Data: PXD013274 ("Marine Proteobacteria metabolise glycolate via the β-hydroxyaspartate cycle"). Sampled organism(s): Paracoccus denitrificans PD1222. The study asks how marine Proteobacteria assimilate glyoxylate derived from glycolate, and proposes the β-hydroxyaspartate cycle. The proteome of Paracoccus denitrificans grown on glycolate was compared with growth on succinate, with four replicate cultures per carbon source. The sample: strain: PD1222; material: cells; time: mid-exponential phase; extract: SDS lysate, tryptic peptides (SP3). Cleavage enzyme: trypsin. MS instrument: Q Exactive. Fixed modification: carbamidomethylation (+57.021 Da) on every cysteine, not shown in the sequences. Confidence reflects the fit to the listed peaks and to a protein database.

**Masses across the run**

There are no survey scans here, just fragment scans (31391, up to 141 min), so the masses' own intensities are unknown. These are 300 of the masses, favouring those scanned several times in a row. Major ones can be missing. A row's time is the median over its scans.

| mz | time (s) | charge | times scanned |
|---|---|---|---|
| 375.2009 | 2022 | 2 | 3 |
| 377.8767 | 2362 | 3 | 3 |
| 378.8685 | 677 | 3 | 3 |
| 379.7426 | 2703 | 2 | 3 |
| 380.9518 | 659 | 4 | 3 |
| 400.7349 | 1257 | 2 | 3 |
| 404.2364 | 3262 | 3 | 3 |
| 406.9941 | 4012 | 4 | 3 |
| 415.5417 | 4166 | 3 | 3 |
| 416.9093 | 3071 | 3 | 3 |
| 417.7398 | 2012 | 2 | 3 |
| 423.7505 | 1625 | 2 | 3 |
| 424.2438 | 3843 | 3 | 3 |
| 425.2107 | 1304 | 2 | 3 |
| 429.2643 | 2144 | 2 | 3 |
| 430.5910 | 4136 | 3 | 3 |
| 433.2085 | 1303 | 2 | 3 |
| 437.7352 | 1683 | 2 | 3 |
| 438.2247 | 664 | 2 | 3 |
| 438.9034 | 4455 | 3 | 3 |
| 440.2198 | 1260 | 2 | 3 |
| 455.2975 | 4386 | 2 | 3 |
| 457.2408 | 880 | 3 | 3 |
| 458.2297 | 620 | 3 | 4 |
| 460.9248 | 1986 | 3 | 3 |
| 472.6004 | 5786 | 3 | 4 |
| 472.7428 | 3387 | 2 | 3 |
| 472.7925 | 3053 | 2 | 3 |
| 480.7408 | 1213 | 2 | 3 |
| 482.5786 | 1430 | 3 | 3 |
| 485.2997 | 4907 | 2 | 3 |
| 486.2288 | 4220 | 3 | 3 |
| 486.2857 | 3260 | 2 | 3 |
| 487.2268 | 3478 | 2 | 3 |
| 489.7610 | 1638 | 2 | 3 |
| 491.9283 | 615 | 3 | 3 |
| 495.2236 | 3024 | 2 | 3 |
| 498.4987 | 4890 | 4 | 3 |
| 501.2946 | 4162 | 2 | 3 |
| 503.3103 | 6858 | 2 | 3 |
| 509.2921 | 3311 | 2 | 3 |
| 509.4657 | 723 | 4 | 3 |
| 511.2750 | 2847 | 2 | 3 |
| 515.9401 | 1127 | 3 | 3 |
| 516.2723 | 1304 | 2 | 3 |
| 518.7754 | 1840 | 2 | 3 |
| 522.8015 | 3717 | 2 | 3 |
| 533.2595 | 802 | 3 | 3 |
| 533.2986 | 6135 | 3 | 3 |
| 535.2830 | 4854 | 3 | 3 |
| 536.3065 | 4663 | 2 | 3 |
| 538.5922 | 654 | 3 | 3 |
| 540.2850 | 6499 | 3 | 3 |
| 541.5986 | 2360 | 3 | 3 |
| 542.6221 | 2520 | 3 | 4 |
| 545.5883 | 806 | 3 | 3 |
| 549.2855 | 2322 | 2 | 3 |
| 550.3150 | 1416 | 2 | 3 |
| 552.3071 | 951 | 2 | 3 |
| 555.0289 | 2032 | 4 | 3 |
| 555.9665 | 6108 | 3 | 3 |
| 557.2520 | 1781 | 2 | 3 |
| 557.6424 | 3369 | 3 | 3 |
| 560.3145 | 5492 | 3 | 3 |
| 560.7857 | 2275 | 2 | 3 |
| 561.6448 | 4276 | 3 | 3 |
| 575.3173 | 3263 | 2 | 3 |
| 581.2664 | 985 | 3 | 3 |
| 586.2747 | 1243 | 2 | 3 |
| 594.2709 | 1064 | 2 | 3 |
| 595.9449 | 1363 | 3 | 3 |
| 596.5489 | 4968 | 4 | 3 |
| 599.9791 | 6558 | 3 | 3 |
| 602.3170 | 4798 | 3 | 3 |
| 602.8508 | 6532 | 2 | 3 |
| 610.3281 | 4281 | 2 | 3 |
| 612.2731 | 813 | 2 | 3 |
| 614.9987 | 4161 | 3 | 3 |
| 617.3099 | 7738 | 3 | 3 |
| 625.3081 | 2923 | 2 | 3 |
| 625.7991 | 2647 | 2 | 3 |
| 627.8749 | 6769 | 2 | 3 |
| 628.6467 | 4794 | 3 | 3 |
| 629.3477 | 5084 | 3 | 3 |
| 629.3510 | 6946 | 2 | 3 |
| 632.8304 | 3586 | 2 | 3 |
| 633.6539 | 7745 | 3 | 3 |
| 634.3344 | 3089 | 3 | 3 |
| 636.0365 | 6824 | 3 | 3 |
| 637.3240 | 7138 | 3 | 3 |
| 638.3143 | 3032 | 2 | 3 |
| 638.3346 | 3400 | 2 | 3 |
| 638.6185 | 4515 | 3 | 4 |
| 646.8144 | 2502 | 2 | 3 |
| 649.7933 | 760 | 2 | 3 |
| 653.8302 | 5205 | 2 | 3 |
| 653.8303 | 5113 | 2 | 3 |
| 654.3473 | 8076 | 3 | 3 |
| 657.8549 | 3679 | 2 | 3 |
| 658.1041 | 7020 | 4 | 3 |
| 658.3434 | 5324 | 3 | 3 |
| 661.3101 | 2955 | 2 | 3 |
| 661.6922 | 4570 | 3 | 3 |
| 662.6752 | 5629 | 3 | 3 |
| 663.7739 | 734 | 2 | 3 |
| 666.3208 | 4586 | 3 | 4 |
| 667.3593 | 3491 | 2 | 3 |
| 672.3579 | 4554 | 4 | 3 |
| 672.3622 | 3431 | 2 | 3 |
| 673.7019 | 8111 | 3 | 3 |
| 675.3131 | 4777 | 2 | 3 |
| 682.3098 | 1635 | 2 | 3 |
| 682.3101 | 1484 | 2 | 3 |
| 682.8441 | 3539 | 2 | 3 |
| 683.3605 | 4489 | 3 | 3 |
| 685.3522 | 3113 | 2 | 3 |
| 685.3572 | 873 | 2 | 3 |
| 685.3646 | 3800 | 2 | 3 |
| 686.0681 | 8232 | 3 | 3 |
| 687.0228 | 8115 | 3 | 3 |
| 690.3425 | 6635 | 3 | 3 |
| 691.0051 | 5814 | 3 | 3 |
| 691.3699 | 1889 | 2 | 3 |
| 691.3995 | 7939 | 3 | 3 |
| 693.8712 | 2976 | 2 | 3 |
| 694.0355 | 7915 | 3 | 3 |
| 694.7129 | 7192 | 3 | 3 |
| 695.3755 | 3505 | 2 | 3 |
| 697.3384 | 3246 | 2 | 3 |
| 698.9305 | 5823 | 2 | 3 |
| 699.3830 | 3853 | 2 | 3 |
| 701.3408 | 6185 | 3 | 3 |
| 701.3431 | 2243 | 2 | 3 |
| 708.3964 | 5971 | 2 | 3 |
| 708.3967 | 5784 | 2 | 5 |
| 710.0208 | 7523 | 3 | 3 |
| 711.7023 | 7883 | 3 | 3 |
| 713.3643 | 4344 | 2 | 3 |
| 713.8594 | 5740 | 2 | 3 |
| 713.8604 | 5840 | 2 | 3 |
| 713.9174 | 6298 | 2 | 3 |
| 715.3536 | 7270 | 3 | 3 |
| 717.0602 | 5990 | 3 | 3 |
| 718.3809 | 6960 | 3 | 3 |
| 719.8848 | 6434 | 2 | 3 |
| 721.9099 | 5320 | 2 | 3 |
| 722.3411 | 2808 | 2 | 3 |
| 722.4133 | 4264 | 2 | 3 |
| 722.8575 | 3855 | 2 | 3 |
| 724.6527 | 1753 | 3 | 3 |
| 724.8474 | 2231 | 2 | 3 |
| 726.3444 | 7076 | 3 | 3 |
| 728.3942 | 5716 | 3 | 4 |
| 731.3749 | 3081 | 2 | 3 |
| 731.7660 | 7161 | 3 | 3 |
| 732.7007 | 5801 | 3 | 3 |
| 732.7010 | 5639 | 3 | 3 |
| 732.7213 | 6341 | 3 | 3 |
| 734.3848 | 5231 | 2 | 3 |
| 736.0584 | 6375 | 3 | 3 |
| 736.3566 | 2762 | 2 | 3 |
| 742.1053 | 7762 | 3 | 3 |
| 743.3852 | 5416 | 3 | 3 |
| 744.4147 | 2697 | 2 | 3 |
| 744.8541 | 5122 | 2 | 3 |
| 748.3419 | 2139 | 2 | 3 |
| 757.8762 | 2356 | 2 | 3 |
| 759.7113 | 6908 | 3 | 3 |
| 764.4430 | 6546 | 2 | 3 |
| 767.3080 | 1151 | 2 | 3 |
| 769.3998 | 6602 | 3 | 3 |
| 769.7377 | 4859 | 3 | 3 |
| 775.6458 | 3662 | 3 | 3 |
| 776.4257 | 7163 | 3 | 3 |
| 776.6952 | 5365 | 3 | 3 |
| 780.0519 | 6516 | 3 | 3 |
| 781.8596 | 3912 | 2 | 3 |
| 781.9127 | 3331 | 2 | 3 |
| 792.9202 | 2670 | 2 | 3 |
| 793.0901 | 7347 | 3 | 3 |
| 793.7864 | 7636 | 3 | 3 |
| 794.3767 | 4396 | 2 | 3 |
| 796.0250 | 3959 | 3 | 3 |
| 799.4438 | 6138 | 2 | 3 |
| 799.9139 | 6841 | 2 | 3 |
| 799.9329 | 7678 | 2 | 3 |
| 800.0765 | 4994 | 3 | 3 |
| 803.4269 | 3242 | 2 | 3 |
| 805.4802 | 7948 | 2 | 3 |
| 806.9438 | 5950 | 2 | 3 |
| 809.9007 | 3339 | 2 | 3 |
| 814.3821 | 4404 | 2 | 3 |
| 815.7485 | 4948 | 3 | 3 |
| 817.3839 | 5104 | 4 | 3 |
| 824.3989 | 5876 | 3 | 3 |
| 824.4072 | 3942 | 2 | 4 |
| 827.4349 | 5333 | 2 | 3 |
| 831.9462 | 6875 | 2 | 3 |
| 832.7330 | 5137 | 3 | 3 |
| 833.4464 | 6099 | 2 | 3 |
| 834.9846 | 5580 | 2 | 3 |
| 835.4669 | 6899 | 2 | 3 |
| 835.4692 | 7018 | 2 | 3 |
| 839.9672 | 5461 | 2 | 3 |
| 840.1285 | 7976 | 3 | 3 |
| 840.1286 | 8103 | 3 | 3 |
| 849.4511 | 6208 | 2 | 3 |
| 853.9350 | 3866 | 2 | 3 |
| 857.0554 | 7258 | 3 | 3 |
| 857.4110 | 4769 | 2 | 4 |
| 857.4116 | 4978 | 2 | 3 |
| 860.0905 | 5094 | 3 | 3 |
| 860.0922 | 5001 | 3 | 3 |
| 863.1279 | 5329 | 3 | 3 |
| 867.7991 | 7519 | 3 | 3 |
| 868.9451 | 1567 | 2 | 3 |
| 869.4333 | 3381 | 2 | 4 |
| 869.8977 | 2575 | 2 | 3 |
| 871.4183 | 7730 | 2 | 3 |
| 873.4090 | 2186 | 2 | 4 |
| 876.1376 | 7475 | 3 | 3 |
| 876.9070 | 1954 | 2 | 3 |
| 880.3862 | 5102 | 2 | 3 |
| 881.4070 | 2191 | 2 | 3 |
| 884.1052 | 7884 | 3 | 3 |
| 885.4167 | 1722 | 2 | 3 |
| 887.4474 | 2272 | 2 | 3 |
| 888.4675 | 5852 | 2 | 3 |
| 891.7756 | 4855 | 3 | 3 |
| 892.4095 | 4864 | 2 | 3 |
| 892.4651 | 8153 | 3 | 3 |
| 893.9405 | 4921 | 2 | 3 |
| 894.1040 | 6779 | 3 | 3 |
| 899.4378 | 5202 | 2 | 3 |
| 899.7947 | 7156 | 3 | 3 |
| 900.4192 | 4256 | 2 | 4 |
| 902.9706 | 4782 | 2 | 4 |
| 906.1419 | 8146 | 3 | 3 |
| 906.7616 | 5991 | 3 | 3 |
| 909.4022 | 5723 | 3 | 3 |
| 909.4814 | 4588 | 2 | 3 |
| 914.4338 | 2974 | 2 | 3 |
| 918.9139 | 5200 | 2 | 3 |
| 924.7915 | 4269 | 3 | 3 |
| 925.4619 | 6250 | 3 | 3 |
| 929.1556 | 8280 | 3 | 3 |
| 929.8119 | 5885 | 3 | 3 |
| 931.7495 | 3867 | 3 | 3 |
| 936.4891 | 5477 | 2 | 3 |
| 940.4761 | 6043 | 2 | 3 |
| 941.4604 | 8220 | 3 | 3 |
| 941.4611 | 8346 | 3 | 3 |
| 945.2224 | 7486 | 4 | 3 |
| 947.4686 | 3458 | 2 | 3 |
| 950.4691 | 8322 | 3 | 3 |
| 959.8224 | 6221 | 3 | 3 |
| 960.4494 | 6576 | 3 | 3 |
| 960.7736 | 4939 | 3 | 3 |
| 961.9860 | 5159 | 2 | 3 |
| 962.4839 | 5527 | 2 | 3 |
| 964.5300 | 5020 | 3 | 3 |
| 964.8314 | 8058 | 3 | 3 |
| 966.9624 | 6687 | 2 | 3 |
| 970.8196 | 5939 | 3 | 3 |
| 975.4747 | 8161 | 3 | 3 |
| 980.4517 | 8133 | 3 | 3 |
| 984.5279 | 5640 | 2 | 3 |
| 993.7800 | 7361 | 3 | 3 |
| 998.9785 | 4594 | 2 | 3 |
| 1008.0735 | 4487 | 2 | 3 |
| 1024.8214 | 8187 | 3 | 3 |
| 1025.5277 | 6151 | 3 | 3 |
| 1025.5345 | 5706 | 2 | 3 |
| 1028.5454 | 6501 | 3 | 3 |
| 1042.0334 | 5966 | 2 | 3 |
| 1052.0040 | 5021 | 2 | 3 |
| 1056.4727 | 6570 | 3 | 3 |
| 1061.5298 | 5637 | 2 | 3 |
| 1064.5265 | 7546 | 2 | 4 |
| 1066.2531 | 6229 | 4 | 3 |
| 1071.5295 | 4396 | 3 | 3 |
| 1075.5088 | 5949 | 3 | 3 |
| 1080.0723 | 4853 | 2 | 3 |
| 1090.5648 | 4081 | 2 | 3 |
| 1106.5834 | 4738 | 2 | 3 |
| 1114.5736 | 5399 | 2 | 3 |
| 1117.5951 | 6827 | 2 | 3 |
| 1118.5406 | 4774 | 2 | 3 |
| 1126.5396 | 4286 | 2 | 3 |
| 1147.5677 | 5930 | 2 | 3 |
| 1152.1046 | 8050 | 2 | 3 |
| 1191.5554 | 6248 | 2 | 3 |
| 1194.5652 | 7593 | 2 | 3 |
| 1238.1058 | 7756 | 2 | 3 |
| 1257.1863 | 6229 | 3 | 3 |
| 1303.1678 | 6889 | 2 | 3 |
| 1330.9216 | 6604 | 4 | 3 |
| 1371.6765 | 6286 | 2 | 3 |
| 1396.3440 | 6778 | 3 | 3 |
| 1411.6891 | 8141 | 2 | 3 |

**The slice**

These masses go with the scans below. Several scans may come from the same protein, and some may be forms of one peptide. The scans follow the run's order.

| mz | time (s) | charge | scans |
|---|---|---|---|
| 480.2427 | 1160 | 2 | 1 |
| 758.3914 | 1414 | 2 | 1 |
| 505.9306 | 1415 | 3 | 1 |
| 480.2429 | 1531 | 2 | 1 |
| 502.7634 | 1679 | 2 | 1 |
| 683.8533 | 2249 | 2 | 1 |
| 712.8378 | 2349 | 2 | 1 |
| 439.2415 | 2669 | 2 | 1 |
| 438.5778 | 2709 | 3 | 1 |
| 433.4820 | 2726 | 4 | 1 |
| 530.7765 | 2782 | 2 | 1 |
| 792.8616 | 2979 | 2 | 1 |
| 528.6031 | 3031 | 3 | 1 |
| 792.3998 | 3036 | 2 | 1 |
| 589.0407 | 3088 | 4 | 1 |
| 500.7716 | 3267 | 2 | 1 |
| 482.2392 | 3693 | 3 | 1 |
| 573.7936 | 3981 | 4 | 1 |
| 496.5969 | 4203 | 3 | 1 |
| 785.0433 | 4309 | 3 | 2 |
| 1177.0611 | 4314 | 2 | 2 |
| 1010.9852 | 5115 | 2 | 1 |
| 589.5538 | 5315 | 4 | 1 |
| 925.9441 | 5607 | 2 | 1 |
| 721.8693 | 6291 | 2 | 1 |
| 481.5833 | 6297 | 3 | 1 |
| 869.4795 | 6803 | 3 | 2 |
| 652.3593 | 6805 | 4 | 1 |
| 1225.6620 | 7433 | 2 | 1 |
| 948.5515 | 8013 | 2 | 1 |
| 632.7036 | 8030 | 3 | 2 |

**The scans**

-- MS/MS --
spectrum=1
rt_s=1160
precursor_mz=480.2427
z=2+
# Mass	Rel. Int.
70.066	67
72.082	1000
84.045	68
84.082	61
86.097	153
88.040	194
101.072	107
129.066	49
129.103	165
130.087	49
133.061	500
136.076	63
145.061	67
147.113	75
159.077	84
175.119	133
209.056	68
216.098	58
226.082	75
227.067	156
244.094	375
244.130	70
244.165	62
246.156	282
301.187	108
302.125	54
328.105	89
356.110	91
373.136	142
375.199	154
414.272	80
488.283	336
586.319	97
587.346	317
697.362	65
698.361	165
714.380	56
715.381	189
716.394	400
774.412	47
Sequence: DQEVIEAR
Reliability: 99%
Source protein: DNA-directed RNA polymerase subunit beta' (rpoC, A1B017)
Ion assignments:
y1 +R 175.119
y2 +A 246.156
y3 +E 375.199
y4 +I 488.283
y5 +V 587.346
y6 +E 716.394
b2 +DQ 244.094
b3 +E 373.136
b2-18 226.082
b2-17 227.067
b3-17 356.110
a1 88.040
a2 216.098
imm. V 72.082
imm. E-18 84.045
imm. L/I 86.097
imm. Q 101.072
Probable co-eluting peptide: SGVQGDLGPK, charge 2, m/z 479.25; its peaks: b2 145.061, y1 147.113, b3 244.130, y2 244.165, y3 301.187, y4 414.272, y6 586.319, y7 714.380

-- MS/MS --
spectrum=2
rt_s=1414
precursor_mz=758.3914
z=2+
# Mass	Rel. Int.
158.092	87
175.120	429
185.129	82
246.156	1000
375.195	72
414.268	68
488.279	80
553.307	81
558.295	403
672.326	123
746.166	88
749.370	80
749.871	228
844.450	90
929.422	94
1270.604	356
Compared with scan 1, this peptide measures about 556.30 Da heavier. Recurring here: that scan's y1, y2, y3 and y4. Shifted by that mass: scan 1's b3 to 929.422 (b8 here).
Sequence: IATDRDQEVIEAR
Reliability: 99%
Source protein: DNA-directed RNA polymerase subunit beta' (rpoC, A1B017)
Ion assignments:
y1 +R 175.120
y2 +A 246.156
y3 +E 375.195
y4 +I 488.279
y7 +QEV 844.450
y9^2 +RD 558.295
b2 +IA 185.129
b6 672.326
b8 +QE 929.422
b11 +VIE 1270.604
y1-17 158.092
prec-18^2 749.370
prec-17^2 749.871

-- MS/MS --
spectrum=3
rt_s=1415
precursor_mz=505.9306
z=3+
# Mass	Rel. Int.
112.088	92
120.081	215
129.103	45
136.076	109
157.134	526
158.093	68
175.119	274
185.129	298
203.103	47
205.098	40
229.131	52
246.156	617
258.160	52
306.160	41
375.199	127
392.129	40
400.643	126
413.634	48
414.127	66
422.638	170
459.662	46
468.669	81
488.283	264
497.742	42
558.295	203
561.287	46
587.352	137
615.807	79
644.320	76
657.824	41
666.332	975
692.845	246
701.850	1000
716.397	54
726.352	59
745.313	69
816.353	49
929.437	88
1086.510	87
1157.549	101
The same neutral mass as scan 2, in a different charge state and at about the same time. Shared peaks include that scan's b2, b8, y1, y2, y3, y4 and y9^2.
Sequence: IATDRDQEVIEAR
Reliability: 99%
Source protein: DNA-directed RNA polymerase subunit beta' (rpoC, A1B017)
Ion assignments:
y1 +R 175.119
y2 +A 246.156
y3 +E 375.199
y4 +I 488.283
y5 +V 587.352
y6 +E 716.397
y9^2 +RDQ 558.295
y10^2 +D 615.807
y11^2 +T 666.332
y12^2 +A 701.850
b2 +IA 185.129
b8 929.437
y1-17 158.093
y2-17 229.131
y11-17^2 657.824
y12-18^2 692.845
a2 157.134
imm. R-17 112.088

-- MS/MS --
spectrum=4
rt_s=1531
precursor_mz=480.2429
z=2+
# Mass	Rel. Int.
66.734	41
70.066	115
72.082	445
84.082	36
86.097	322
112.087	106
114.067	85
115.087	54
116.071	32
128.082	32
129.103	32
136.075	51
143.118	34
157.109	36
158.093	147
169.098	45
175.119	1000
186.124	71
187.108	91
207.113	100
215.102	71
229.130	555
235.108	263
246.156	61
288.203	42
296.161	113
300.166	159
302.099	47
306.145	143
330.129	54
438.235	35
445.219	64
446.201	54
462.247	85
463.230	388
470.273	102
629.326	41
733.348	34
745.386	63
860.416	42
Sequence: DQEVIEAR
Reliability: 35%
Source protein: DNA-directed RNA polymerase subunit beta' (rpoC, A1B017), if the peptide is right
Ion assignments:
y1 +R 175.119
y2 +A 246.156
y1-18 157.109
y1-17 158.093
y2-17 229.130
y4-18 470.273
imm. V 72.082
imm. L/I 86.097
imm. R-17 112.087

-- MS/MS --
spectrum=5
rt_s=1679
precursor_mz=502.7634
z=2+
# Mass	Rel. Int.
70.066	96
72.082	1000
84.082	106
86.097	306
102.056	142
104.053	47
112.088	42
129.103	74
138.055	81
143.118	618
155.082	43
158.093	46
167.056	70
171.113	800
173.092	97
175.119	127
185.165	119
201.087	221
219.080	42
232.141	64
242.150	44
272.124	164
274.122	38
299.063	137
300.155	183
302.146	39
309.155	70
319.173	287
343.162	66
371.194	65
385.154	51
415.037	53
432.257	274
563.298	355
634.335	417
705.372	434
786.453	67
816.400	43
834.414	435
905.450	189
Sequence: VAEAAMISGR
Reliability: 99%
Source protein: Putative hydro-lyase Pden_0321 (Pden_0321, A1AYU1)
Ion assignments:
y1 +R 175.119
y2 +G 232.141
y3 +S 319.173
y4 +I 432.257
y5 +M 563.298
y6 +A 634.335
y7 +A 705.372
y8 +E 834.414
y9 +A 905.450
b2 +VA 171.113
b3 +E 300.155
b4 +A 371.194
y1-17 158.093
y3-17 302.146
y6-17^2 309.155
y8-18 816.400
a2 143.118
internal AE-28 173.092
internal AE 201.087
internal AEA 272.124
internal AAM 274.122
internal AEAA 343.162
imm. V 72.082
imm. L/I 86.097
imm. E 102.056
imm. M 104.053
imm. R-17 112.088

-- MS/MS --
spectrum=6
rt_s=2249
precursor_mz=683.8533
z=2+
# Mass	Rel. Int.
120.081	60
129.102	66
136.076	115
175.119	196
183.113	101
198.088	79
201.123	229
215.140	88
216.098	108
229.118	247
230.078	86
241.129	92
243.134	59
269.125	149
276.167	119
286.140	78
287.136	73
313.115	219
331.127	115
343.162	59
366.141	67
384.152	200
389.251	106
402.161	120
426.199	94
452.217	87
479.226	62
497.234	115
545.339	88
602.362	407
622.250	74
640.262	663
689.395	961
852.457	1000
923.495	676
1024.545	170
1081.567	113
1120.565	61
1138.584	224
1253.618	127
Sequence: LDGGTAYSGGVITR
Reliability: 99%
Source protein: Pyruvate carboxylase (Pden_4144, A1B9L4)
Ion assignments:
y1 +R 175.119
y2 +T 276.167
y3 +I 389.251
y5 +GV 545.339
y6 +G 602.362
y7 +S 689.395
y8 +Y 852.457
y9 +A 923.495
y10 +T 1024.545
y11 +G 1081.567
y12 +G 1138.584
y13 +D 1253.618
b2 +LD 229.118
b3 +G 286.140
b4 +G 343.162
y12-18 1120.565
b5-18 426.199
b6-18 497.234
a2 201.123
internal GGT-18 198.088
internal IT 215.140
internal GGT 216.098
internal DGG 230.078
internal GGTA 287.136
internal DGGT 331.127
imm. Y 136.076

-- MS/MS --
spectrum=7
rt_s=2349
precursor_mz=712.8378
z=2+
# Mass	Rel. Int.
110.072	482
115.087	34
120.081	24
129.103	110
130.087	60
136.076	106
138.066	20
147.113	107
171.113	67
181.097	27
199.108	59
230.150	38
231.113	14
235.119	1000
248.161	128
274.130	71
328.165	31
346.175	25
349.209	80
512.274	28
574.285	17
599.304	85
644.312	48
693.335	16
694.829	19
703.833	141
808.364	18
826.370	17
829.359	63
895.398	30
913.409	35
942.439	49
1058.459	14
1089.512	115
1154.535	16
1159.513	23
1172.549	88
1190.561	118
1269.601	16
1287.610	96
Sequence: HPTFLDDSYTTK
Reliability: 99%
Source protein: Pyruvate carboxylase (Pden_4144, A1B9L4)
Ion assignments:
y1 +K 147.113
y2 +T 248.161
y3 +T 349.209
y4 +Y 512.274
y5 +S 599.304
y7 +DD 829.359
y8 +L 942.439
y9 +F 1089.512
y10 +T 1190.561
y11 +P 1287.610
y11^2 644.312
b2 +HP 235.119
b7 826.370
b8 +S 913.409
y1-18 129.103
y1-17 130.087
y2-18 230.150
y10-18 1172.549
y11-18 1269.601
b6-18 693.335
b7-18 808.364
b8-18 895.398
b9-18 1058.459
b10-18 1159.513
prec-18^2 703.833
internal PT-28 171.113
internal PT-18 181.097
internal PT 199.108
internal PTF-18 328.165
internal PTF 346.175
internal PTFLD 574.285
imm. H 110.072
imm. F 120.081
imm. Y 136.076

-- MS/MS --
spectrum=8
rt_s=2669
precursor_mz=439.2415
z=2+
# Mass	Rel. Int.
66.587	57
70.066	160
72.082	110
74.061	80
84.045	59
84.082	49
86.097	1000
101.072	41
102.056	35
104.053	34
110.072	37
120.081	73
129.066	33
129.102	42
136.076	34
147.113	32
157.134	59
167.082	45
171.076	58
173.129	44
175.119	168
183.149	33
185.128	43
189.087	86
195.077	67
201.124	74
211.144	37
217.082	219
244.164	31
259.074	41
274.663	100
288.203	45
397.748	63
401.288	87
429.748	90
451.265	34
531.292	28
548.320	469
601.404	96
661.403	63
Sequence: TDIPLYR
Reliability: 98%
Source protein: Putative hydro-lyase Pden_0321 (Pden_0321, A1AYU1)
Ion assignments:
y1 +R 175.119
y3 +LY 451.265
y4 +P 548.320
y4^2 274.663
y5 +I 661.403
b2 +TD 217.082
y4-17 531.292
a1 74.061
a2 189.087
internal IP-28 183.149
internal IP 211.144
imm. P 70.066
imm. L/I 86.097
imm. Y 136.076

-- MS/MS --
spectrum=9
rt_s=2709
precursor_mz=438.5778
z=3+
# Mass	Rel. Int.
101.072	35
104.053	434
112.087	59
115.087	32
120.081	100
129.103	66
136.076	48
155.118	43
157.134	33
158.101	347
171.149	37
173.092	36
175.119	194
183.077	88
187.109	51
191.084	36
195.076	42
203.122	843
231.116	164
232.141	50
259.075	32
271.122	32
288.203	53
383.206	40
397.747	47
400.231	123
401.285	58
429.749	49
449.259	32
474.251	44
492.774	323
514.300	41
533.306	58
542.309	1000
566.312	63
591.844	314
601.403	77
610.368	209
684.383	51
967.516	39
Sequence: MVVSMRPIPAGR
Reliability: 99%
Source protein: Putative hydro-lyase Pden_0321 (Pden_0321, A1AYU1)
Ion assignments:
y1 +R 175.119
y2 +G 232.141
y4 +PA 400.231
y6 +PI 610.368
y8^2 +MR 449.259
y9^2 +S 492.774
y10^2 +V 542.309
y11^2 +V 591.844
b2 +MV 231.116
y4-17 383.206
y9-17 967.516
y10-18^2 533.306
a2 203.122
internal VS 187.109
internal VSMR 474.251
imm. M 104.053
imm. R-17 112.087

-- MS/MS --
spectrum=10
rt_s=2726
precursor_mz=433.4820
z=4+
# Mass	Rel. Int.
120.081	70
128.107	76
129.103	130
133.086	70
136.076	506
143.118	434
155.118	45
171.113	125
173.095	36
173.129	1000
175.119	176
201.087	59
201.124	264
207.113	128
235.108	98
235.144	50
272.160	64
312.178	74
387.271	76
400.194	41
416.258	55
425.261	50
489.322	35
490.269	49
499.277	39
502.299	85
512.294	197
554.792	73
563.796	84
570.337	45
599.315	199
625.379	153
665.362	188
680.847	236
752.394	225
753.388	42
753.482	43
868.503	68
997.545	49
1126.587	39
Sequence: TVAVYAEEDKLSLHR
Reliability: 99%
Source protein: Pyruvate carboxylase (Pden_4144, A1B9L4)
Ion assignments:
y1 +R 175.119
y2 +H 312.178
y3 +L 425.261
y4 +S 512.294
y5 +L 625.379
y7 +DK 868.503
y8 +E 997.545
y8^2 499.277
y9 +E 1126.587
y9^2 563.796
y10^2 +A 599.315
y11^2 +Y 680.847
b2 +TV 201.124
b3 +A 272.160
y8-18^2 490.269
y9-18^2 554.792
a2 173.129
internal VA-28 143.118
internal VA 171.113
internal AE 201.087
internal YA-28 207.113
internal YA 235.108
imm. Y 136.076

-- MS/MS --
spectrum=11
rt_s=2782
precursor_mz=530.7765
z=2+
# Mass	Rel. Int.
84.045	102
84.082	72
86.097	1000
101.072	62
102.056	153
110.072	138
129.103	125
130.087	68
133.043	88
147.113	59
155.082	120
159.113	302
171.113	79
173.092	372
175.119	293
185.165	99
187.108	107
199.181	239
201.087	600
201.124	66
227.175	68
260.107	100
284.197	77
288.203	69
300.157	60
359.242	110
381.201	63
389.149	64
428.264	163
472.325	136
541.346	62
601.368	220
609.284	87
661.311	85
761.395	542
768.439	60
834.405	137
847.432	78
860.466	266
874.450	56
Sequence: AEVCELALR
Reliability: 99%
Source protein: Pyruvate carboxylase (Pden_4144, A1B9L4)
Ion assignments:
y1 +R 175.119
y2 +L 288.203
y3 +A 359.242
y4 +L 472.325
y5 +E 601.368
y6 +C 761.395
y6^2 381.201
y7 +V 860.466
b2 +AE 201.087
b3 +V 300.157
a2 173.092
internal VC 260.107
internal EVC 389.149
imm. E-18 84.045
imm. L/I 86.097
imm. E 102.056
imm. C(cam) 133.043

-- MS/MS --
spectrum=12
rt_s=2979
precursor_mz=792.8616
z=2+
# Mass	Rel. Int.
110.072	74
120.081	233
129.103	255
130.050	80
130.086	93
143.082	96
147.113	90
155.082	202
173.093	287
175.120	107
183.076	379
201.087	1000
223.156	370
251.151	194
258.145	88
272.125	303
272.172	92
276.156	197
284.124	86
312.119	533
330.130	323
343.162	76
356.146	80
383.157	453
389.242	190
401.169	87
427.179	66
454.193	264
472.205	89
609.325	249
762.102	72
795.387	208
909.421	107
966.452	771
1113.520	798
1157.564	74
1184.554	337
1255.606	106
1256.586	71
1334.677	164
Sequence: EAEAAFGNGEGYLEK
Reliability: 99%
Source protein: Pyruvate carboxylase (Pden_4144, A1B9L4)
Ion assignments:
y1 +K 147.113
y2 +E 276.156
y3 +L 389.242
y5 +GY 609.325
y7 +GE 795.387
y8 +N 909.421
y9 +G 966.452
y10 +F 1113.520
y11 +A 1184.554
y12 +A 1255.606
b2 +EA 201.087
b3 +E 330.130
b4 +A 401.169
b5 +A 472.205
y1-18 129.103
y1-17 130.086
y2-18 258.145
b2-18 183.076
b3-18 312.119
b4-18 383.157
b5-18 454.193
a2 173.093
internal AA 143.082
internal AEA 272.125
internal AEAA 343.162
imm. F 120.081

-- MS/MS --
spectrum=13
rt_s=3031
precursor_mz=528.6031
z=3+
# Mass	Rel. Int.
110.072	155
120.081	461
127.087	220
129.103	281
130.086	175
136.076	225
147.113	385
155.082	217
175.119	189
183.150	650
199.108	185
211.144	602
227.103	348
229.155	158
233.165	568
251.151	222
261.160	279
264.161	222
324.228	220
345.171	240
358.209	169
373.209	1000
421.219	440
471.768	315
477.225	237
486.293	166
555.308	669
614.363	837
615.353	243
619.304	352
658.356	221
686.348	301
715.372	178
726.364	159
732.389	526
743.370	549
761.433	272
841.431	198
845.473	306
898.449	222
Sequence: GMRPIMGPEELPEK
Reliability: 99%
Source protein: Pyruvate carboxylase (Pden_4144, A1B9L4)
Ion assignments:
y1 +K 147.113
y3 +PE 373.209
y4 +L 486.293
y7 +PEE 841.431
y7^2 421.219
y8 +G 898.449
b3 +GMR 345.171
b5 +PI 555.308
b6 +M 686.348
b7 +G 743.370
y1-18 129.103
y1-17 130.086
y6-18 726.364
a6 658.356
a7 715.372
Probable co-eluting peptide: LPLLAAENSK, charge 2, m/z 528.31; its peaks: b2 211.144, b3 324.228, y6 619.304, y7 732.389, y8 845.473

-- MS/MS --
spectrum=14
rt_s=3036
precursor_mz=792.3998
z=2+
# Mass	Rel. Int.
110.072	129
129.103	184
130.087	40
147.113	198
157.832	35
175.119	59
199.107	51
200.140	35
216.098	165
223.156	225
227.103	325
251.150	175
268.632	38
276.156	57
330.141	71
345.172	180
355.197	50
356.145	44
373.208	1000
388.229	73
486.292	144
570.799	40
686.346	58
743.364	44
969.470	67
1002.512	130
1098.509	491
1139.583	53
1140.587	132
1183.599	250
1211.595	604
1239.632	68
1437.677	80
The same neutral mass as scan 13, at another charge and at about the same time. The peaks in common include scan 13's b3, b6, b7, y1, y3 and y4.
Sequence: GMRPIMGPEELPEK
Reliability: 99%
Source protein: Pyruvate carboxylase (Pden_4144, A1B9L4)
Ion assignments:
y1 +K 147.113
y2 +E 276.156
y3 +P 373.208
y4 +L 486.292
y11 1239.632
b3 +GMR 345.172
b6 +PIM 686.346
b7 +G 743.364
b9 +PE 969.470
b10 +E 1098.509
b11 +L 1211.595
b13 +PE 1437.677
y1-18 129.103
y1-17 130.087
y3-18 355.197
a11 1183.599
internal PE-28 199.107
internal PE 227.103
internal PEE 356.145

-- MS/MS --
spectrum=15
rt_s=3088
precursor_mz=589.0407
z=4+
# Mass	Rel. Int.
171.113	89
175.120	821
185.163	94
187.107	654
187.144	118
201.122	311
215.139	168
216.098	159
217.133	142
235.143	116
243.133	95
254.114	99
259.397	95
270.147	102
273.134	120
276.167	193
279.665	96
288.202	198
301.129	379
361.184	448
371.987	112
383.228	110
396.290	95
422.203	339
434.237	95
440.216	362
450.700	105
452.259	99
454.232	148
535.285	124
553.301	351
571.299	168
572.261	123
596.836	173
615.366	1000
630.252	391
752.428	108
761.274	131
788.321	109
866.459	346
Sequence: HYVDDTGTGNTLNVNHPMVLR
Reliability: 90%
Source protein: Glycogen debranching enzyme GlgX (Pden_4425, A1BAE5)
Ion assignments:
y1 +R 175.120
y2 +L 288.202
y5 +PMV 615.366
y6 +H 752.428
y7 +N 866.459
y10^2 +LNV 596.836
b2 +HY 301.129
b5 +VDD 630.252
b7 +TG 788.321
a2 273.134
internal TL-28 187.144
internal TL 215.139
internal NT 216.098

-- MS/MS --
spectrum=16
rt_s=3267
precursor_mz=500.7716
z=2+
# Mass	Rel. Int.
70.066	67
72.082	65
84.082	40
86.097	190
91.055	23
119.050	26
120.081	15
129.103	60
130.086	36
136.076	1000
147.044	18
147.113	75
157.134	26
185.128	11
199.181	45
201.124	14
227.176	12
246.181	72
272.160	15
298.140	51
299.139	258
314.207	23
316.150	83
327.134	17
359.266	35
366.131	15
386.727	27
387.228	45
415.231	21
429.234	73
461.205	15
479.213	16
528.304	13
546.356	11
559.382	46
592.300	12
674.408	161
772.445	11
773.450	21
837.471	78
Sequence: YYDSLLVK
Reliability: 99%
Source protein: Pyruvate carboxylase (Pden_4144, A1B9L4)
Ion assignments:
y1 +K 147.113
y2 +V 246.181
y3 +L 359.266
y5 +SL 559.382
y6 +D 674.408
y7 +Y 837.471
b2 +YY 327.134
y1-18 129.103
y1-17 130.086
a2 299.139
internal LL-28 199.181
internal SL 201.124
internal LL 227.176
internal DSL-18 298.140
internal SLL 314.207
internal DSL 316.150
internal YDS 366.131
internal DSLL 429.234
internal YDSL 479.213
imm. V 72.082
imm. K-17 84.082
imm. L/I 86.097
imm. Y 136.076

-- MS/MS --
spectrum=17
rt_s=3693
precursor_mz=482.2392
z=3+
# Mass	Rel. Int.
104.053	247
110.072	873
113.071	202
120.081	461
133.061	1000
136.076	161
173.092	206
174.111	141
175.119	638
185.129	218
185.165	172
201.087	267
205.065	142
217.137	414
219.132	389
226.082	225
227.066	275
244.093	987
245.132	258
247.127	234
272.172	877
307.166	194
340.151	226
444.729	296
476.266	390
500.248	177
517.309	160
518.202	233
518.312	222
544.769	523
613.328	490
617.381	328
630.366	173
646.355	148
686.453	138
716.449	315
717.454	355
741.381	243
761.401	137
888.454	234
Sequence: DQIAEFQHMVAR
Reliability: 99%
Source protein: Glycogen debranching enzyme GlgX (Pden_4425, A1BAE5)
Ion assignments:
y1 +R 175.119
y4 +MVA 476.266
y5 +H 613.328
y5^2 307.166
y6 +Q 741.381
y7 +F 888.454
y7^2 444.729
y9^2 +AE 544.769
b2 +DQ 244.093
y8-18^2 500.248
b2-18 226.082
b2-17 227.066
b3-17 340.151
internal AE-28 173.092
internal IA 185.129
internal AE 201.087
imm. M 104.053
imm. H 110.072
imm. F 120.081

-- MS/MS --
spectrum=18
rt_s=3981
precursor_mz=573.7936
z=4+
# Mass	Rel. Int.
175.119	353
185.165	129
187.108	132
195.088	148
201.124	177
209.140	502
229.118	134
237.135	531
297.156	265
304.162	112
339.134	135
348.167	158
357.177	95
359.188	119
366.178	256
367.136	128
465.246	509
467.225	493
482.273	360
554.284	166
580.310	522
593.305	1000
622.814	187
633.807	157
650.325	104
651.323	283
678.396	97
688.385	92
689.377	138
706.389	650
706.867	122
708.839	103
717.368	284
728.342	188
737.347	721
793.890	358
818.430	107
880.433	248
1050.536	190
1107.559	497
Sequence: HVEVQLLGDGHGGLYHLYER
Reliability: 99%
Source protein: Pyruvate carboxylase (Pden_4144, A1B9L4)
Ion assignments:
y1 +R 175.119
y2 +E 304.162
y3 +Y 467.225
y4 +L 580.310
y5 +H 717.368
y5^2 359.188
y6 +Y 880.433
y8 +GL 1050.536
y9 +G 1107.559
y9^2 554.284
y10^2 +H 622.814
y11^2 +G 651.323
y12^2 +D 708.839
y13^2 +G 737.347
y14^2 +L 793.890
b2 +HV 237.135
b3 +E 366.178
b4 +V 465.246
b5 +Q 593.305
b5^2 297.156
b6 +L 706.389
b13^2 650.325
b14^2 +L 706.867
y13-18^2 728.342
b3-18 348.167
b6-18 688.385
a2 209.140
a6 678.396
internal GH 195.088
internal VE-28 201.124
internal VE 229.118
internal EVQ 357.177
internal GDGH 367.136

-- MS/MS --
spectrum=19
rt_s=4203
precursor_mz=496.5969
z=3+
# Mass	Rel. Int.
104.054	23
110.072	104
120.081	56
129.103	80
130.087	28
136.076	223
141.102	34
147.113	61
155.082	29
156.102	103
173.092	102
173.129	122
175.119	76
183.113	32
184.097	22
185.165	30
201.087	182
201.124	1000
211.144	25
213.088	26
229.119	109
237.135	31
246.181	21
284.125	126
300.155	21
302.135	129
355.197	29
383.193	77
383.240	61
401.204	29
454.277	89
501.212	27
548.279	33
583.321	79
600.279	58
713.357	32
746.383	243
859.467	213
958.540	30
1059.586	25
Sequence: DIAETVIYEAHVK
Reliability: 99%
Source protein: Glycogen debranching enzyme GlgX (Pden_4425, A1BAE5)
Ion assignments:
y1 +K 147.113
y2 +V 246.181
y3 +H 383.240
y4 +A 454.277
y5 +E 583.321
y6 +Y 746.383
y7 +I 859.467
y8 +V 958.540
y9 +T 1059.586
b2 +DI 229.119
b3 +A 300.155
y1-18 129.103
y1-17 130.087
a2 201.124
internal AE-28 173.092
internal AE 201.087
internal HV 237.135
internal AET-18 284.125
internal AET 302.135
internal AETV 401.204
internal YEAH 501.212
imm. H 110.072
imm. Y 136.076

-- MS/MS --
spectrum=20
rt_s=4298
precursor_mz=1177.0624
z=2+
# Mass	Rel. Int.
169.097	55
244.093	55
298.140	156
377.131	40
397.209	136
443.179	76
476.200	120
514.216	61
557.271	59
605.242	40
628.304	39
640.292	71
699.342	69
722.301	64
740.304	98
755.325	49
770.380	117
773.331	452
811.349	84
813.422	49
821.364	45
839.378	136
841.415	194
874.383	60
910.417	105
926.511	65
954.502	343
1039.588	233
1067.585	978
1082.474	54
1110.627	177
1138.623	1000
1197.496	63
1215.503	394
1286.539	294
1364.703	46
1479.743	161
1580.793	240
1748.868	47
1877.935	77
Sequence: RAEAEAAAALIAPEDTPAEVGGED
Reliability: 99%
Source protein: DNA-directed RNA polymerase subunit beta' (rpoC, A1B017)
Ion assignments:
y4 377.131
y5 +V 476.200
y6 +E 605.242
y8 +PA 773.331
y9 +T 874.383
y12 +PED 1215.503
y13 +A 1286.539
b5 557.271
b6 +A 628.304
b7 +A 699.342
b8 +A 770.380
b9 +A 841.415
b10 +L 954.502
b11 +I 1067.585
b12 +A 1138.623
b15 +PED 1479.743
b16 +T 1580.793
b18 +PA 1748.868
b19 +E 1877.935
y8-18 755.325
y12-18 1197.496
a9 813.422
a10 926.511
a11 1039.588
a12 1110.627
internal AP 169.097
internal GGE 244.093
internal APE 298.140
internal PAEV 397.209
internal PEDT 443.179

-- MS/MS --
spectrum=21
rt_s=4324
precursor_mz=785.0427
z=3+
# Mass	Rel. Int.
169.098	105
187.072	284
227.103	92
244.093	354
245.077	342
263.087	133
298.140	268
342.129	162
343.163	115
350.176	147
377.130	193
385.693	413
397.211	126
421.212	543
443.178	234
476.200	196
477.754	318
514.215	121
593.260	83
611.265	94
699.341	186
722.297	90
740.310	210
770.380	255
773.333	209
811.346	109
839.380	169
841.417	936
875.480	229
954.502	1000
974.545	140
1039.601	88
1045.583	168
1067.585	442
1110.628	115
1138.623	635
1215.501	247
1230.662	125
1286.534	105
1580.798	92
Same neutral mass as scan 20, in a different charge state and at about the same time. The peaks in common include scan 20's b11, b12, b16, y4, y5, y8, y12 and y13.
Sequence: RAEAEAAAALIAPEDTPAEVGGED
Reliability: 90%
Source protein: DNA-directed RNA polymerase subunit beta' (rpoC, A1B017)
Ion assignments:
y2 +ED 263.087
y4 +GG 377.130
y5 +V 476.200
y8 +PAE 773.333
y12 1215.501
y13 +A 1286.534
b7 699.341
b7^2 350.176
b8 +A 770.380
b8^2 385.693
b9 +A 841.417
b9^2 421.212
b10 +L 954.502
b10^2 477.754
b11 +I 1067.585
b12 +A 1138.623
b16 1580.798
y2-18 245.077
a12 1110.628
internal AP 169.098
internal GE 187.072
internal PE 227.103
internal GGE 244.093
internal APE 298.140
internal PED 342.129
internal AEAA 343.163
internal PAEV 397.211
internal PEDT 443.178
internal PEDTPA 611.265

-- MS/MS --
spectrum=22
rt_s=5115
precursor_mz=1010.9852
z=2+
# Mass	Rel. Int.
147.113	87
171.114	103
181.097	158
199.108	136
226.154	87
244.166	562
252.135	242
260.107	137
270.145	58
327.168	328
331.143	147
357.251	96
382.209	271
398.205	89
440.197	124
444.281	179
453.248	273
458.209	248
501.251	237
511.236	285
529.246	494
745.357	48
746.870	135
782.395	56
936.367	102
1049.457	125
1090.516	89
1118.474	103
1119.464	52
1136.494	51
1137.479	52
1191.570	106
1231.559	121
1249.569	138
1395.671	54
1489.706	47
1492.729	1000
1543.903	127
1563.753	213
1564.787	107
Sequence: PTAGMAPGFTQCNMISLPK
Reliability: 99%
Source protein: Putative hydro-lyase Pden_0321 (Pden_0321, A1AYU1)
Ion assignments:
y1 +K 147.113
y2 +P 244.166
y3 +L 357.251
y4 +S 444.281
y12 1395.671
y13 +P 1492.729
y13^2 746.870
y14 +A 1563.753
y14^2 782.395
b2 +PT 199.108
b3 +A 270.145
b4 +G 327.168
b5 +M 458.209
b6 +A 529.246
y2-18 226.154
b2-18 181.097
b3-18 252.135
b5-18 440.197
b6-18 511.236
a2 171.114
a6 501.251
internal AGM 260.107
internal AGMA 331.143

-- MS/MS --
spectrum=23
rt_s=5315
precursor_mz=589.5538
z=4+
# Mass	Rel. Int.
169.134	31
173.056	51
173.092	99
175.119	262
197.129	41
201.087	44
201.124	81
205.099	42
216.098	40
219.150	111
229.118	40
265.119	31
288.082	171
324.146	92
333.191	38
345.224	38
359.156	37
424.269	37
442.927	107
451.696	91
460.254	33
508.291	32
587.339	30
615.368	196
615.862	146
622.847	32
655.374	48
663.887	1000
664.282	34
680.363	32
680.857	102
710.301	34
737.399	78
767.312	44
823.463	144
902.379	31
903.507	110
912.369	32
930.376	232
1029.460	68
Sequence: DGDVWHGYVPGLRPGQLYGLR
Reliability: 99%
Source protein: Glycogen debranching enzyme GlgX (Pden_4425, A1BAE5)
Ion assignments:
y1 +R 175.119
y3 +GL 345.224
y4 +Y 508.291
y8 903.507
y12^2 663.887
y12^3 442.927
y15^2 +GYV 823.463
b2 +DG 173.056
b3 +D 288.082
b7 767.312
b8 +Y 930.376
y12-17^2 655.374
b8-18 912.369
a8 902.379
internal VP-28 169.134
internal VP 197.129
internal WH 324.146
internal PGLR 424.269

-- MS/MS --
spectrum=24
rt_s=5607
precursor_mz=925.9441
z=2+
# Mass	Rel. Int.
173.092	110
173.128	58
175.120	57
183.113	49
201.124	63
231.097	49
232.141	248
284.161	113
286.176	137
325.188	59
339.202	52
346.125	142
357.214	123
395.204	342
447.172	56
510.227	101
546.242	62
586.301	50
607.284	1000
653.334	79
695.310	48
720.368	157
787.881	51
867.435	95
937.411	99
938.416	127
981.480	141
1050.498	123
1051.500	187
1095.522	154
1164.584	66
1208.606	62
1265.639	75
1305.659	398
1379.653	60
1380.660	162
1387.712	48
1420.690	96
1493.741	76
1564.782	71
Sequence: VTTEDPLNNFIPDYGR
Reliability: 90%
Source protein: Pyruvate carboxylase (Pden_4144, A1B9L4)
Ion assignments:
y1 +R 175.120
y2 +G 232.141
y3 +Y 395.204
y4 +D 510.227
y5 +P 607.284
y6 +I 720.368
y7 +F 867.435
y8 +N 981.480
y9 +N 1095.522
y10 +L 1208.606
y11 +P 1305.659
y11^2 653.334
y12 +D 1420.690
b2 +VT 201.124
b5 +TED 546.242
b2-18 183.113
b3-18 284.161
a2 173.128
internal TE 231.097
internal PLN 325.188
internal TED 346.125
internal TTED 447.172
internal PLNNF 586.301

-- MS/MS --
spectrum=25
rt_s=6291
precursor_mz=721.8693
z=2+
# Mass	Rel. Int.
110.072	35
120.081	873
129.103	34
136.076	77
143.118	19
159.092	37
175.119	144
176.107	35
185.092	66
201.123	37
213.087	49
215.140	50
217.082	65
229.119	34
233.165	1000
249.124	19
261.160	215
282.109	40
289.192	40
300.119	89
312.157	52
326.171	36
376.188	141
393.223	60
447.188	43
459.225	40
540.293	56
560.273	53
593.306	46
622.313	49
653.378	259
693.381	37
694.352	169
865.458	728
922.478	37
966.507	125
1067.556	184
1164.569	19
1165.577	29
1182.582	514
Sequence: FIDTTPDLFAFR
Reliability: 99%
Source protein: Pyruvate carboxylase (Pden_4144, A1B9L4)
Ion assignments:
y1 +R 175.119
y3 +AF 393.223
y4 +F 540.293
y5 +L 653.378
y7 +PD 865.458
y8 +T 966.507
y9 +T 1067.556
y10 +D 1182.582
b2 +FI 261.160
b3 +D 376.188
y10-18 1164.569
b4-18 459.225
b5-18 560.273
a2 233.165
internal PD-28 185.092
internal ID-28 201.123
internal PD 213.087
internal DT 217.082
internal ID 229.119
internal PDL 326.171
imm. F 120.081

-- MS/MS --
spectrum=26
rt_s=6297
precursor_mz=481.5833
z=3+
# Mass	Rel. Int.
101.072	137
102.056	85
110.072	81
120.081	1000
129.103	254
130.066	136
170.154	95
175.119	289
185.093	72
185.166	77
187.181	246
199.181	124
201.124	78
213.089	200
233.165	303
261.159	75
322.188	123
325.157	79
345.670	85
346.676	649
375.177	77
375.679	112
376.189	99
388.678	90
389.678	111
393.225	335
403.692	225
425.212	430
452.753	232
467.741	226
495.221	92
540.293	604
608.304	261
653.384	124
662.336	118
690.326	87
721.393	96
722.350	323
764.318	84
The same neutral mass as scan 25, in a different charge state and at about the same time. Recurring here: that scan's b2, b3, y1, y3, y4 and y5.
Sequence: FIDTTPDLFAFR
Reliability: 99%
Source protein: Pyruvate carboxylase (Pden_4144, A1B9L4)
Ion assignments:
y1 +R 175.119
y2 +F 322.188
y3 +A 393.225
y4 +F 540.293
y5 +L 653.384
b2 +FI 261.159
b3 +D 376.189
a2 233.165
imm. F 120.081

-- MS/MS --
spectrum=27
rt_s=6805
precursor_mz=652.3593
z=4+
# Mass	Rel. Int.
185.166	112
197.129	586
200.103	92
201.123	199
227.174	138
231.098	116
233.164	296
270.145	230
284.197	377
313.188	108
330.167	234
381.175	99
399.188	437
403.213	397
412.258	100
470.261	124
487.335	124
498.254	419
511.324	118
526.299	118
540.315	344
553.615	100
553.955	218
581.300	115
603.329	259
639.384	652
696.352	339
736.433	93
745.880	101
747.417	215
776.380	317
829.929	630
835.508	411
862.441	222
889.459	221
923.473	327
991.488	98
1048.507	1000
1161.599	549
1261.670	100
Sequence: VAIQAGVPVIPATEVLGEDMEAIKR
Reliability: 99%
Source protein: Pyruvate carboxylase (Pden_4144, A1B9L4)
Ion assignments:
y4 487.335
y6 +ME 747.417
y7 +D 862.441
y8 +E 991.488
y9 +G 1048.507
y10 +L 1161.599
y10^2 581.300
y13^2 +TEV 745.880
y15^2 +PA 829.929
y15^3 553.615
b3 +VAI 284.197
b4 +Q 412.258
b6 +AG 540.315
b7 +V 639.384
b8 +P 736.433
b9 +V 835.508
internal VP 197.129
internal QA 200.103
internal TE 231.098
internal PAT 270.145
internal AIQ 313.188
internal TEV 330.167
internal PATE 399.188
internal PATEV 498.254

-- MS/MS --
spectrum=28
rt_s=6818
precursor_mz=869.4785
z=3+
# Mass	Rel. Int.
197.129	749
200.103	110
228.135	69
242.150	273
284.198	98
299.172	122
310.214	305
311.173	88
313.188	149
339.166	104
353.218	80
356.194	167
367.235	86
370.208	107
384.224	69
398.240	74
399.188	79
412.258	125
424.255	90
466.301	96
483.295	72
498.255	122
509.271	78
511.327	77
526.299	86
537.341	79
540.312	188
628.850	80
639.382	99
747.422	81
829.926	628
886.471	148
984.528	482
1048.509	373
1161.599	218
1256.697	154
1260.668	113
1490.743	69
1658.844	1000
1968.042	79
The same neutral mass as scan 27, in a different charge state and at about the same time. Shared peaks include that scan's b3, b4, b6, b7, y6, y9, y10 and y15^2.
Sequence: VAIQAGVPVIPATEVLGEDMEAIKR
Reliability: 99%
Source protein: Pyruvate carboxylase (Pden_4144, A1B9L4)
Ion assignments:
y6 747.422
y9 +GED 1048.509
y10 +L 1161.599
y11 +V 1260.668
y13 +TE 1490.743
y15 +PA 1658.844
y15^2 829.926
y16^2 +I 886.471
y18 +PV 1968.042
y18^2 984.528
b3 +VAI 284.198
b4 +Q 412.258
b5 +A 483.295
b6 +G 540.312
b7 +V 639.382
internal VP 197.129
internal QA 200.103
internal AGV 228.135
internal IQ 242.150
internal PVI 310.214
internal AIQ 313.188
internal GVPV 353.218
internal QAGV 356.194
internal IQAG 370.208
internal AIQA 384.224
internal PATE 399.188
internal PATEV 498.255

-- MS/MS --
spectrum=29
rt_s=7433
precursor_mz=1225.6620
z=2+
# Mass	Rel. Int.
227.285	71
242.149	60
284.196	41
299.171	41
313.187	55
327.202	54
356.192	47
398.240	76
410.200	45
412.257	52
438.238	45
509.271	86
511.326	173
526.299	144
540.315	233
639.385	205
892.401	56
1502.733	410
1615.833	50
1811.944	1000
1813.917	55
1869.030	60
Relative to scan 27, this peptide measures about 156.10 Da lighter. Shared peaks include that scan's b3, b4, b6 and b7. Moved by the same mass: scan 27's y9 to 892.401 (y8 here).
Sequence: VAIQAGVPVIPATEVLGEDMEAIK
Reliability: 90%
Source protein: Pyruvate carboxylase (Pden_4144, A1B9L4)
Ion assignments:
y8 892.401
y14 1502.733
y15 +I 1615.833
y17 +PV 1811.944
b3 +VAI 284.196
b4 +Q 412.257
b6 +AG 540.315
b7 +V 639.385
internal IQ 242.149
internal AIQ 313.187
internal QAGV 356.192

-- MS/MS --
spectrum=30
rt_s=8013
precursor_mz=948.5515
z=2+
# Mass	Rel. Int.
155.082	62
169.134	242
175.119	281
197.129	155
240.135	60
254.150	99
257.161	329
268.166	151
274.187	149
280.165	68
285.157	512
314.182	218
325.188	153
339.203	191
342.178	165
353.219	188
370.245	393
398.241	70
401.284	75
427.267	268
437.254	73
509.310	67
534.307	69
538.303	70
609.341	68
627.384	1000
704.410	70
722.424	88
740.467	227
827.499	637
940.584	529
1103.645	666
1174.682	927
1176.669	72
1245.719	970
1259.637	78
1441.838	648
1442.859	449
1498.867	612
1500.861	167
Sequence: IGGGLGPVAAYLSIPEIIR
Reliability: 99%
Source protein: Pyruvate carboxylase (Pden_4144, A1B9L4)
Ion assignments:
y1 +R 175.119
y3 +II 401.284
y5 +PE 627.384
y6 +I 740.467
y7 +S 827.499
y8 +L 940.584
y9 +Y 1103.645
y10 +A 1174.682
y11 +A 1245.719
y13 +PV 1441.838
y14 +G 1498.867
b4 285.157
b5 +L 398.241
b9 722.424
b6-18 437.254
b7-18 534.307
b9-18 704.410
a4 257.161
a5 370.245
internal GP 155.082
internal PV-28 169.134
internal PV 197.129
internal GPV 254.150
internal LGP 268.166
internal GLGP 325.188
internal PVAA 339.203

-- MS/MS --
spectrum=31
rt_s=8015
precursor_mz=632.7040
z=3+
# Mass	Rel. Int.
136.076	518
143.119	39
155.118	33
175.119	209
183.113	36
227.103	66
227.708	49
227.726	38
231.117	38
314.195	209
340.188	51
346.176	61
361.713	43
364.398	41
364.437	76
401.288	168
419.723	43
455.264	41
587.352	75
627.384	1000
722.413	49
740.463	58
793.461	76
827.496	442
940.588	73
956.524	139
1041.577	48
Same neutral mass as scan 30, in a different charge state and at about the same time. Shared peaks include scan 30's b9, y1, y3, y5, y6, y7 and y8.
Sequence: IGGGLGPVAAYLSIPEIIR
Reliability: 99%
Source protein: Pyruvate carboxylase (Pden_4144, A1B9L4)
Ion assignments:
y1 +R 175.119
y3 +II 401.288
y5 +PE 627.384
y5^2 314.195
y6 +I 740.463
y7 +S 827.496
y8 +L 940.588
b6 455.264
b9 +PVA 722.413
b10 +A 793.461
b11 +Y 956.524
a2 143.119
internal PE 227.103
internal IPE 340.188
imm. Y 136.076

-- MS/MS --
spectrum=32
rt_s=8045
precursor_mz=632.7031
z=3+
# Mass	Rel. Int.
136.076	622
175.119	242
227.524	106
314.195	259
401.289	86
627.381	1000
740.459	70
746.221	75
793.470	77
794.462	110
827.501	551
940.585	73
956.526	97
The same neutral mass as scan 30, in a different charge state. Shared peaks include that scan's y1, y3, y5, y6, y7 and y8.
Sequence: IGGGLGPVAAYLSIPEIIR
Reliability: 90%
Source protein: Pyruvate carboxylase (Pden_4144, A1B9L4)
Ion assignments:
y1 +R 175.119
y3 +II 401.289
y5 +PE 627.381
y5^2 314.195
y6 +I 740.459
y7 +S 827.501
y8 +L 940.585
b10 793.470
b11 +Y 956.526
imm. Y 136.076

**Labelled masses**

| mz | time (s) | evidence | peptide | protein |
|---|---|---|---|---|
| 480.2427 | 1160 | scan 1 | DQEVIEAR | rpoC |
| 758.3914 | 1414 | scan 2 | IATDRDQEVIEAR | rpoC |
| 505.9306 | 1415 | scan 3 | IATDRDQEVIEAR | rpoC |
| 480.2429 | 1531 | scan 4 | DQEVIEAR (only a guess) | rpoC, if the peptide is right |
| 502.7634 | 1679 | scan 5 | VAEAAMISGR | Pden_0321 |
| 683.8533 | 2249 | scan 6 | LDGGTAYSGGVITR | Pyruvate carboxylase (A1B9L4) |
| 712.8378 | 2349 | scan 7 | HPTFLDDSYTTK | Pyruvate carboxylase (A1B9L4) |
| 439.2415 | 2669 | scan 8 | TDIPLYR | Pden_0321 |
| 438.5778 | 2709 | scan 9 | MVVSMRPIPAGR | Pden_0321 |
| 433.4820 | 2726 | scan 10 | TVAVYAEEDKLSLHR | Pyruvate carboxylase (A1B9L4) |
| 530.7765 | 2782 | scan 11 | AEVCELALR | Pyruvate carboxylase (A1B9L4) |
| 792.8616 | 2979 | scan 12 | EAEAAFGNGEGYLEK | Pyruvate carboxylase (A1B9L4) |
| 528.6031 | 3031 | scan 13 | GMRPIMGPEELPEK | Pyruvate carboxylase (A1B9L4) |
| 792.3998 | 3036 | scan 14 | GMRPIMGPEELPEK | Pyruvate carboxylase (A1B9L4) |
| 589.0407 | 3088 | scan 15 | HYVDDTGTGNTLNVNHPMVLR | Glycogen debranching enzyme GlgX (A1BAE5) |
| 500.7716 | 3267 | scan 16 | YYDSLLVK | Pyruvate carboxylase (A1B9L4) |
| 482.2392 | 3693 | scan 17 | DQIAEFQHMVAR | Glycogen debranching enzyme GlgX (A1BAE5) |
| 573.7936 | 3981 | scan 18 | HVEVQLLGDGHGGLYHLYER | Pyruvate carboxylase (A1B9L4) |
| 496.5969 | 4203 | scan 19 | DIAETVIYEAHVK | Glycogen debranching enzyme GlgX (A1BAE5) |
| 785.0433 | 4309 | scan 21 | RAEAEAAAALIAPEDTPAEVGGED | rpoC |
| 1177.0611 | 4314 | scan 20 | RAEAEAAAALIAPEDTPAEVGGED | rpoC |
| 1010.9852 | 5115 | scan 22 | PTAGMAPGFTQCNMISLPK | Pden_0321 |
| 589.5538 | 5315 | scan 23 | DGDVWHGYVPGLRPGQLYGLR | Glycogen debranching enzyme GlgX (A1BAE5) |
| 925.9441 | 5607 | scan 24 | VTTEDPLNNFIPDYGR | Pyruvate carboxylase (A1B9L4) |
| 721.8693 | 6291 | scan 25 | FIDTTPDLFAFR | Pyruvate carboxylase (A1B9L4) |
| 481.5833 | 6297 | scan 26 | FIDTTPDLFAFR | Pyruvate carboxylase (A1B9L4) |
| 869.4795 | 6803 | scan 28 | VAIQAGVPVIPATEVLGEDMEAIKR | Pyruvate carboxylase (A1B9L4) |
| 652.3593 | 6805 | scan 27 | VAIQAGVPVIPATEVLGEDMEAIKR | Pyruvate carboxylase (A1B9L4) |
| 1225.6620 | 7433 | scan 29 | VAIQAGVPVIPATEVLGEDMEAIK | Pyruvate carboxylase (A1B9L4) |
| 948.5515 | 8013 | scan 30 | IGGGLGPVAAYLSIPEIIR | Pyruvate carboxylase (A1B9L4) |
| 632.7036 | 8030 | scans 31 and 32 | IGGGLGPVAAYLSIPEIIR | Pyruvate carboxylase (A1B9L4) |

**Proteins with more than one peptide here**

- Scans 1, 2, 3, 20 and 21: 3 peptides of DNA-directed RNA polymerase subunit beta' (rpoC, A1B017). These scans cover residues 1366-1402 of its 1402 residues. Scan 4 may belong here too.
- Scans 5, 8, 9 and 22: 4 peptides of Putative hydro-lyase Pden_0321 (Pden_0321, A1AYU1). These scans cover residues 24-42, 82-88 and 162-183 of its 263 residues.
- Scans 6, 7, 10, 11, 12, 13, 14, 16, 18, 24, 25, 26, 27, 28, 29, 30, 31 and 32: 13 peptides of Pyruvate carboxylase (Pden_4144, A1B9L4). These scans cover residues 28-42, 51-69, 123-147, 168-181, 188-202, 209-228, 254-262, 346-361, 375-396 and 436-459 of its 1144 residues.
- Scans 15, 17, 19 and 23: 4 peptides of Glycogen debranching enzyme GlgX (Pden_4425, A1BAE5). These scans cover residues 57-77, 158-170, 246-257 and 303-323 of its 697 residues.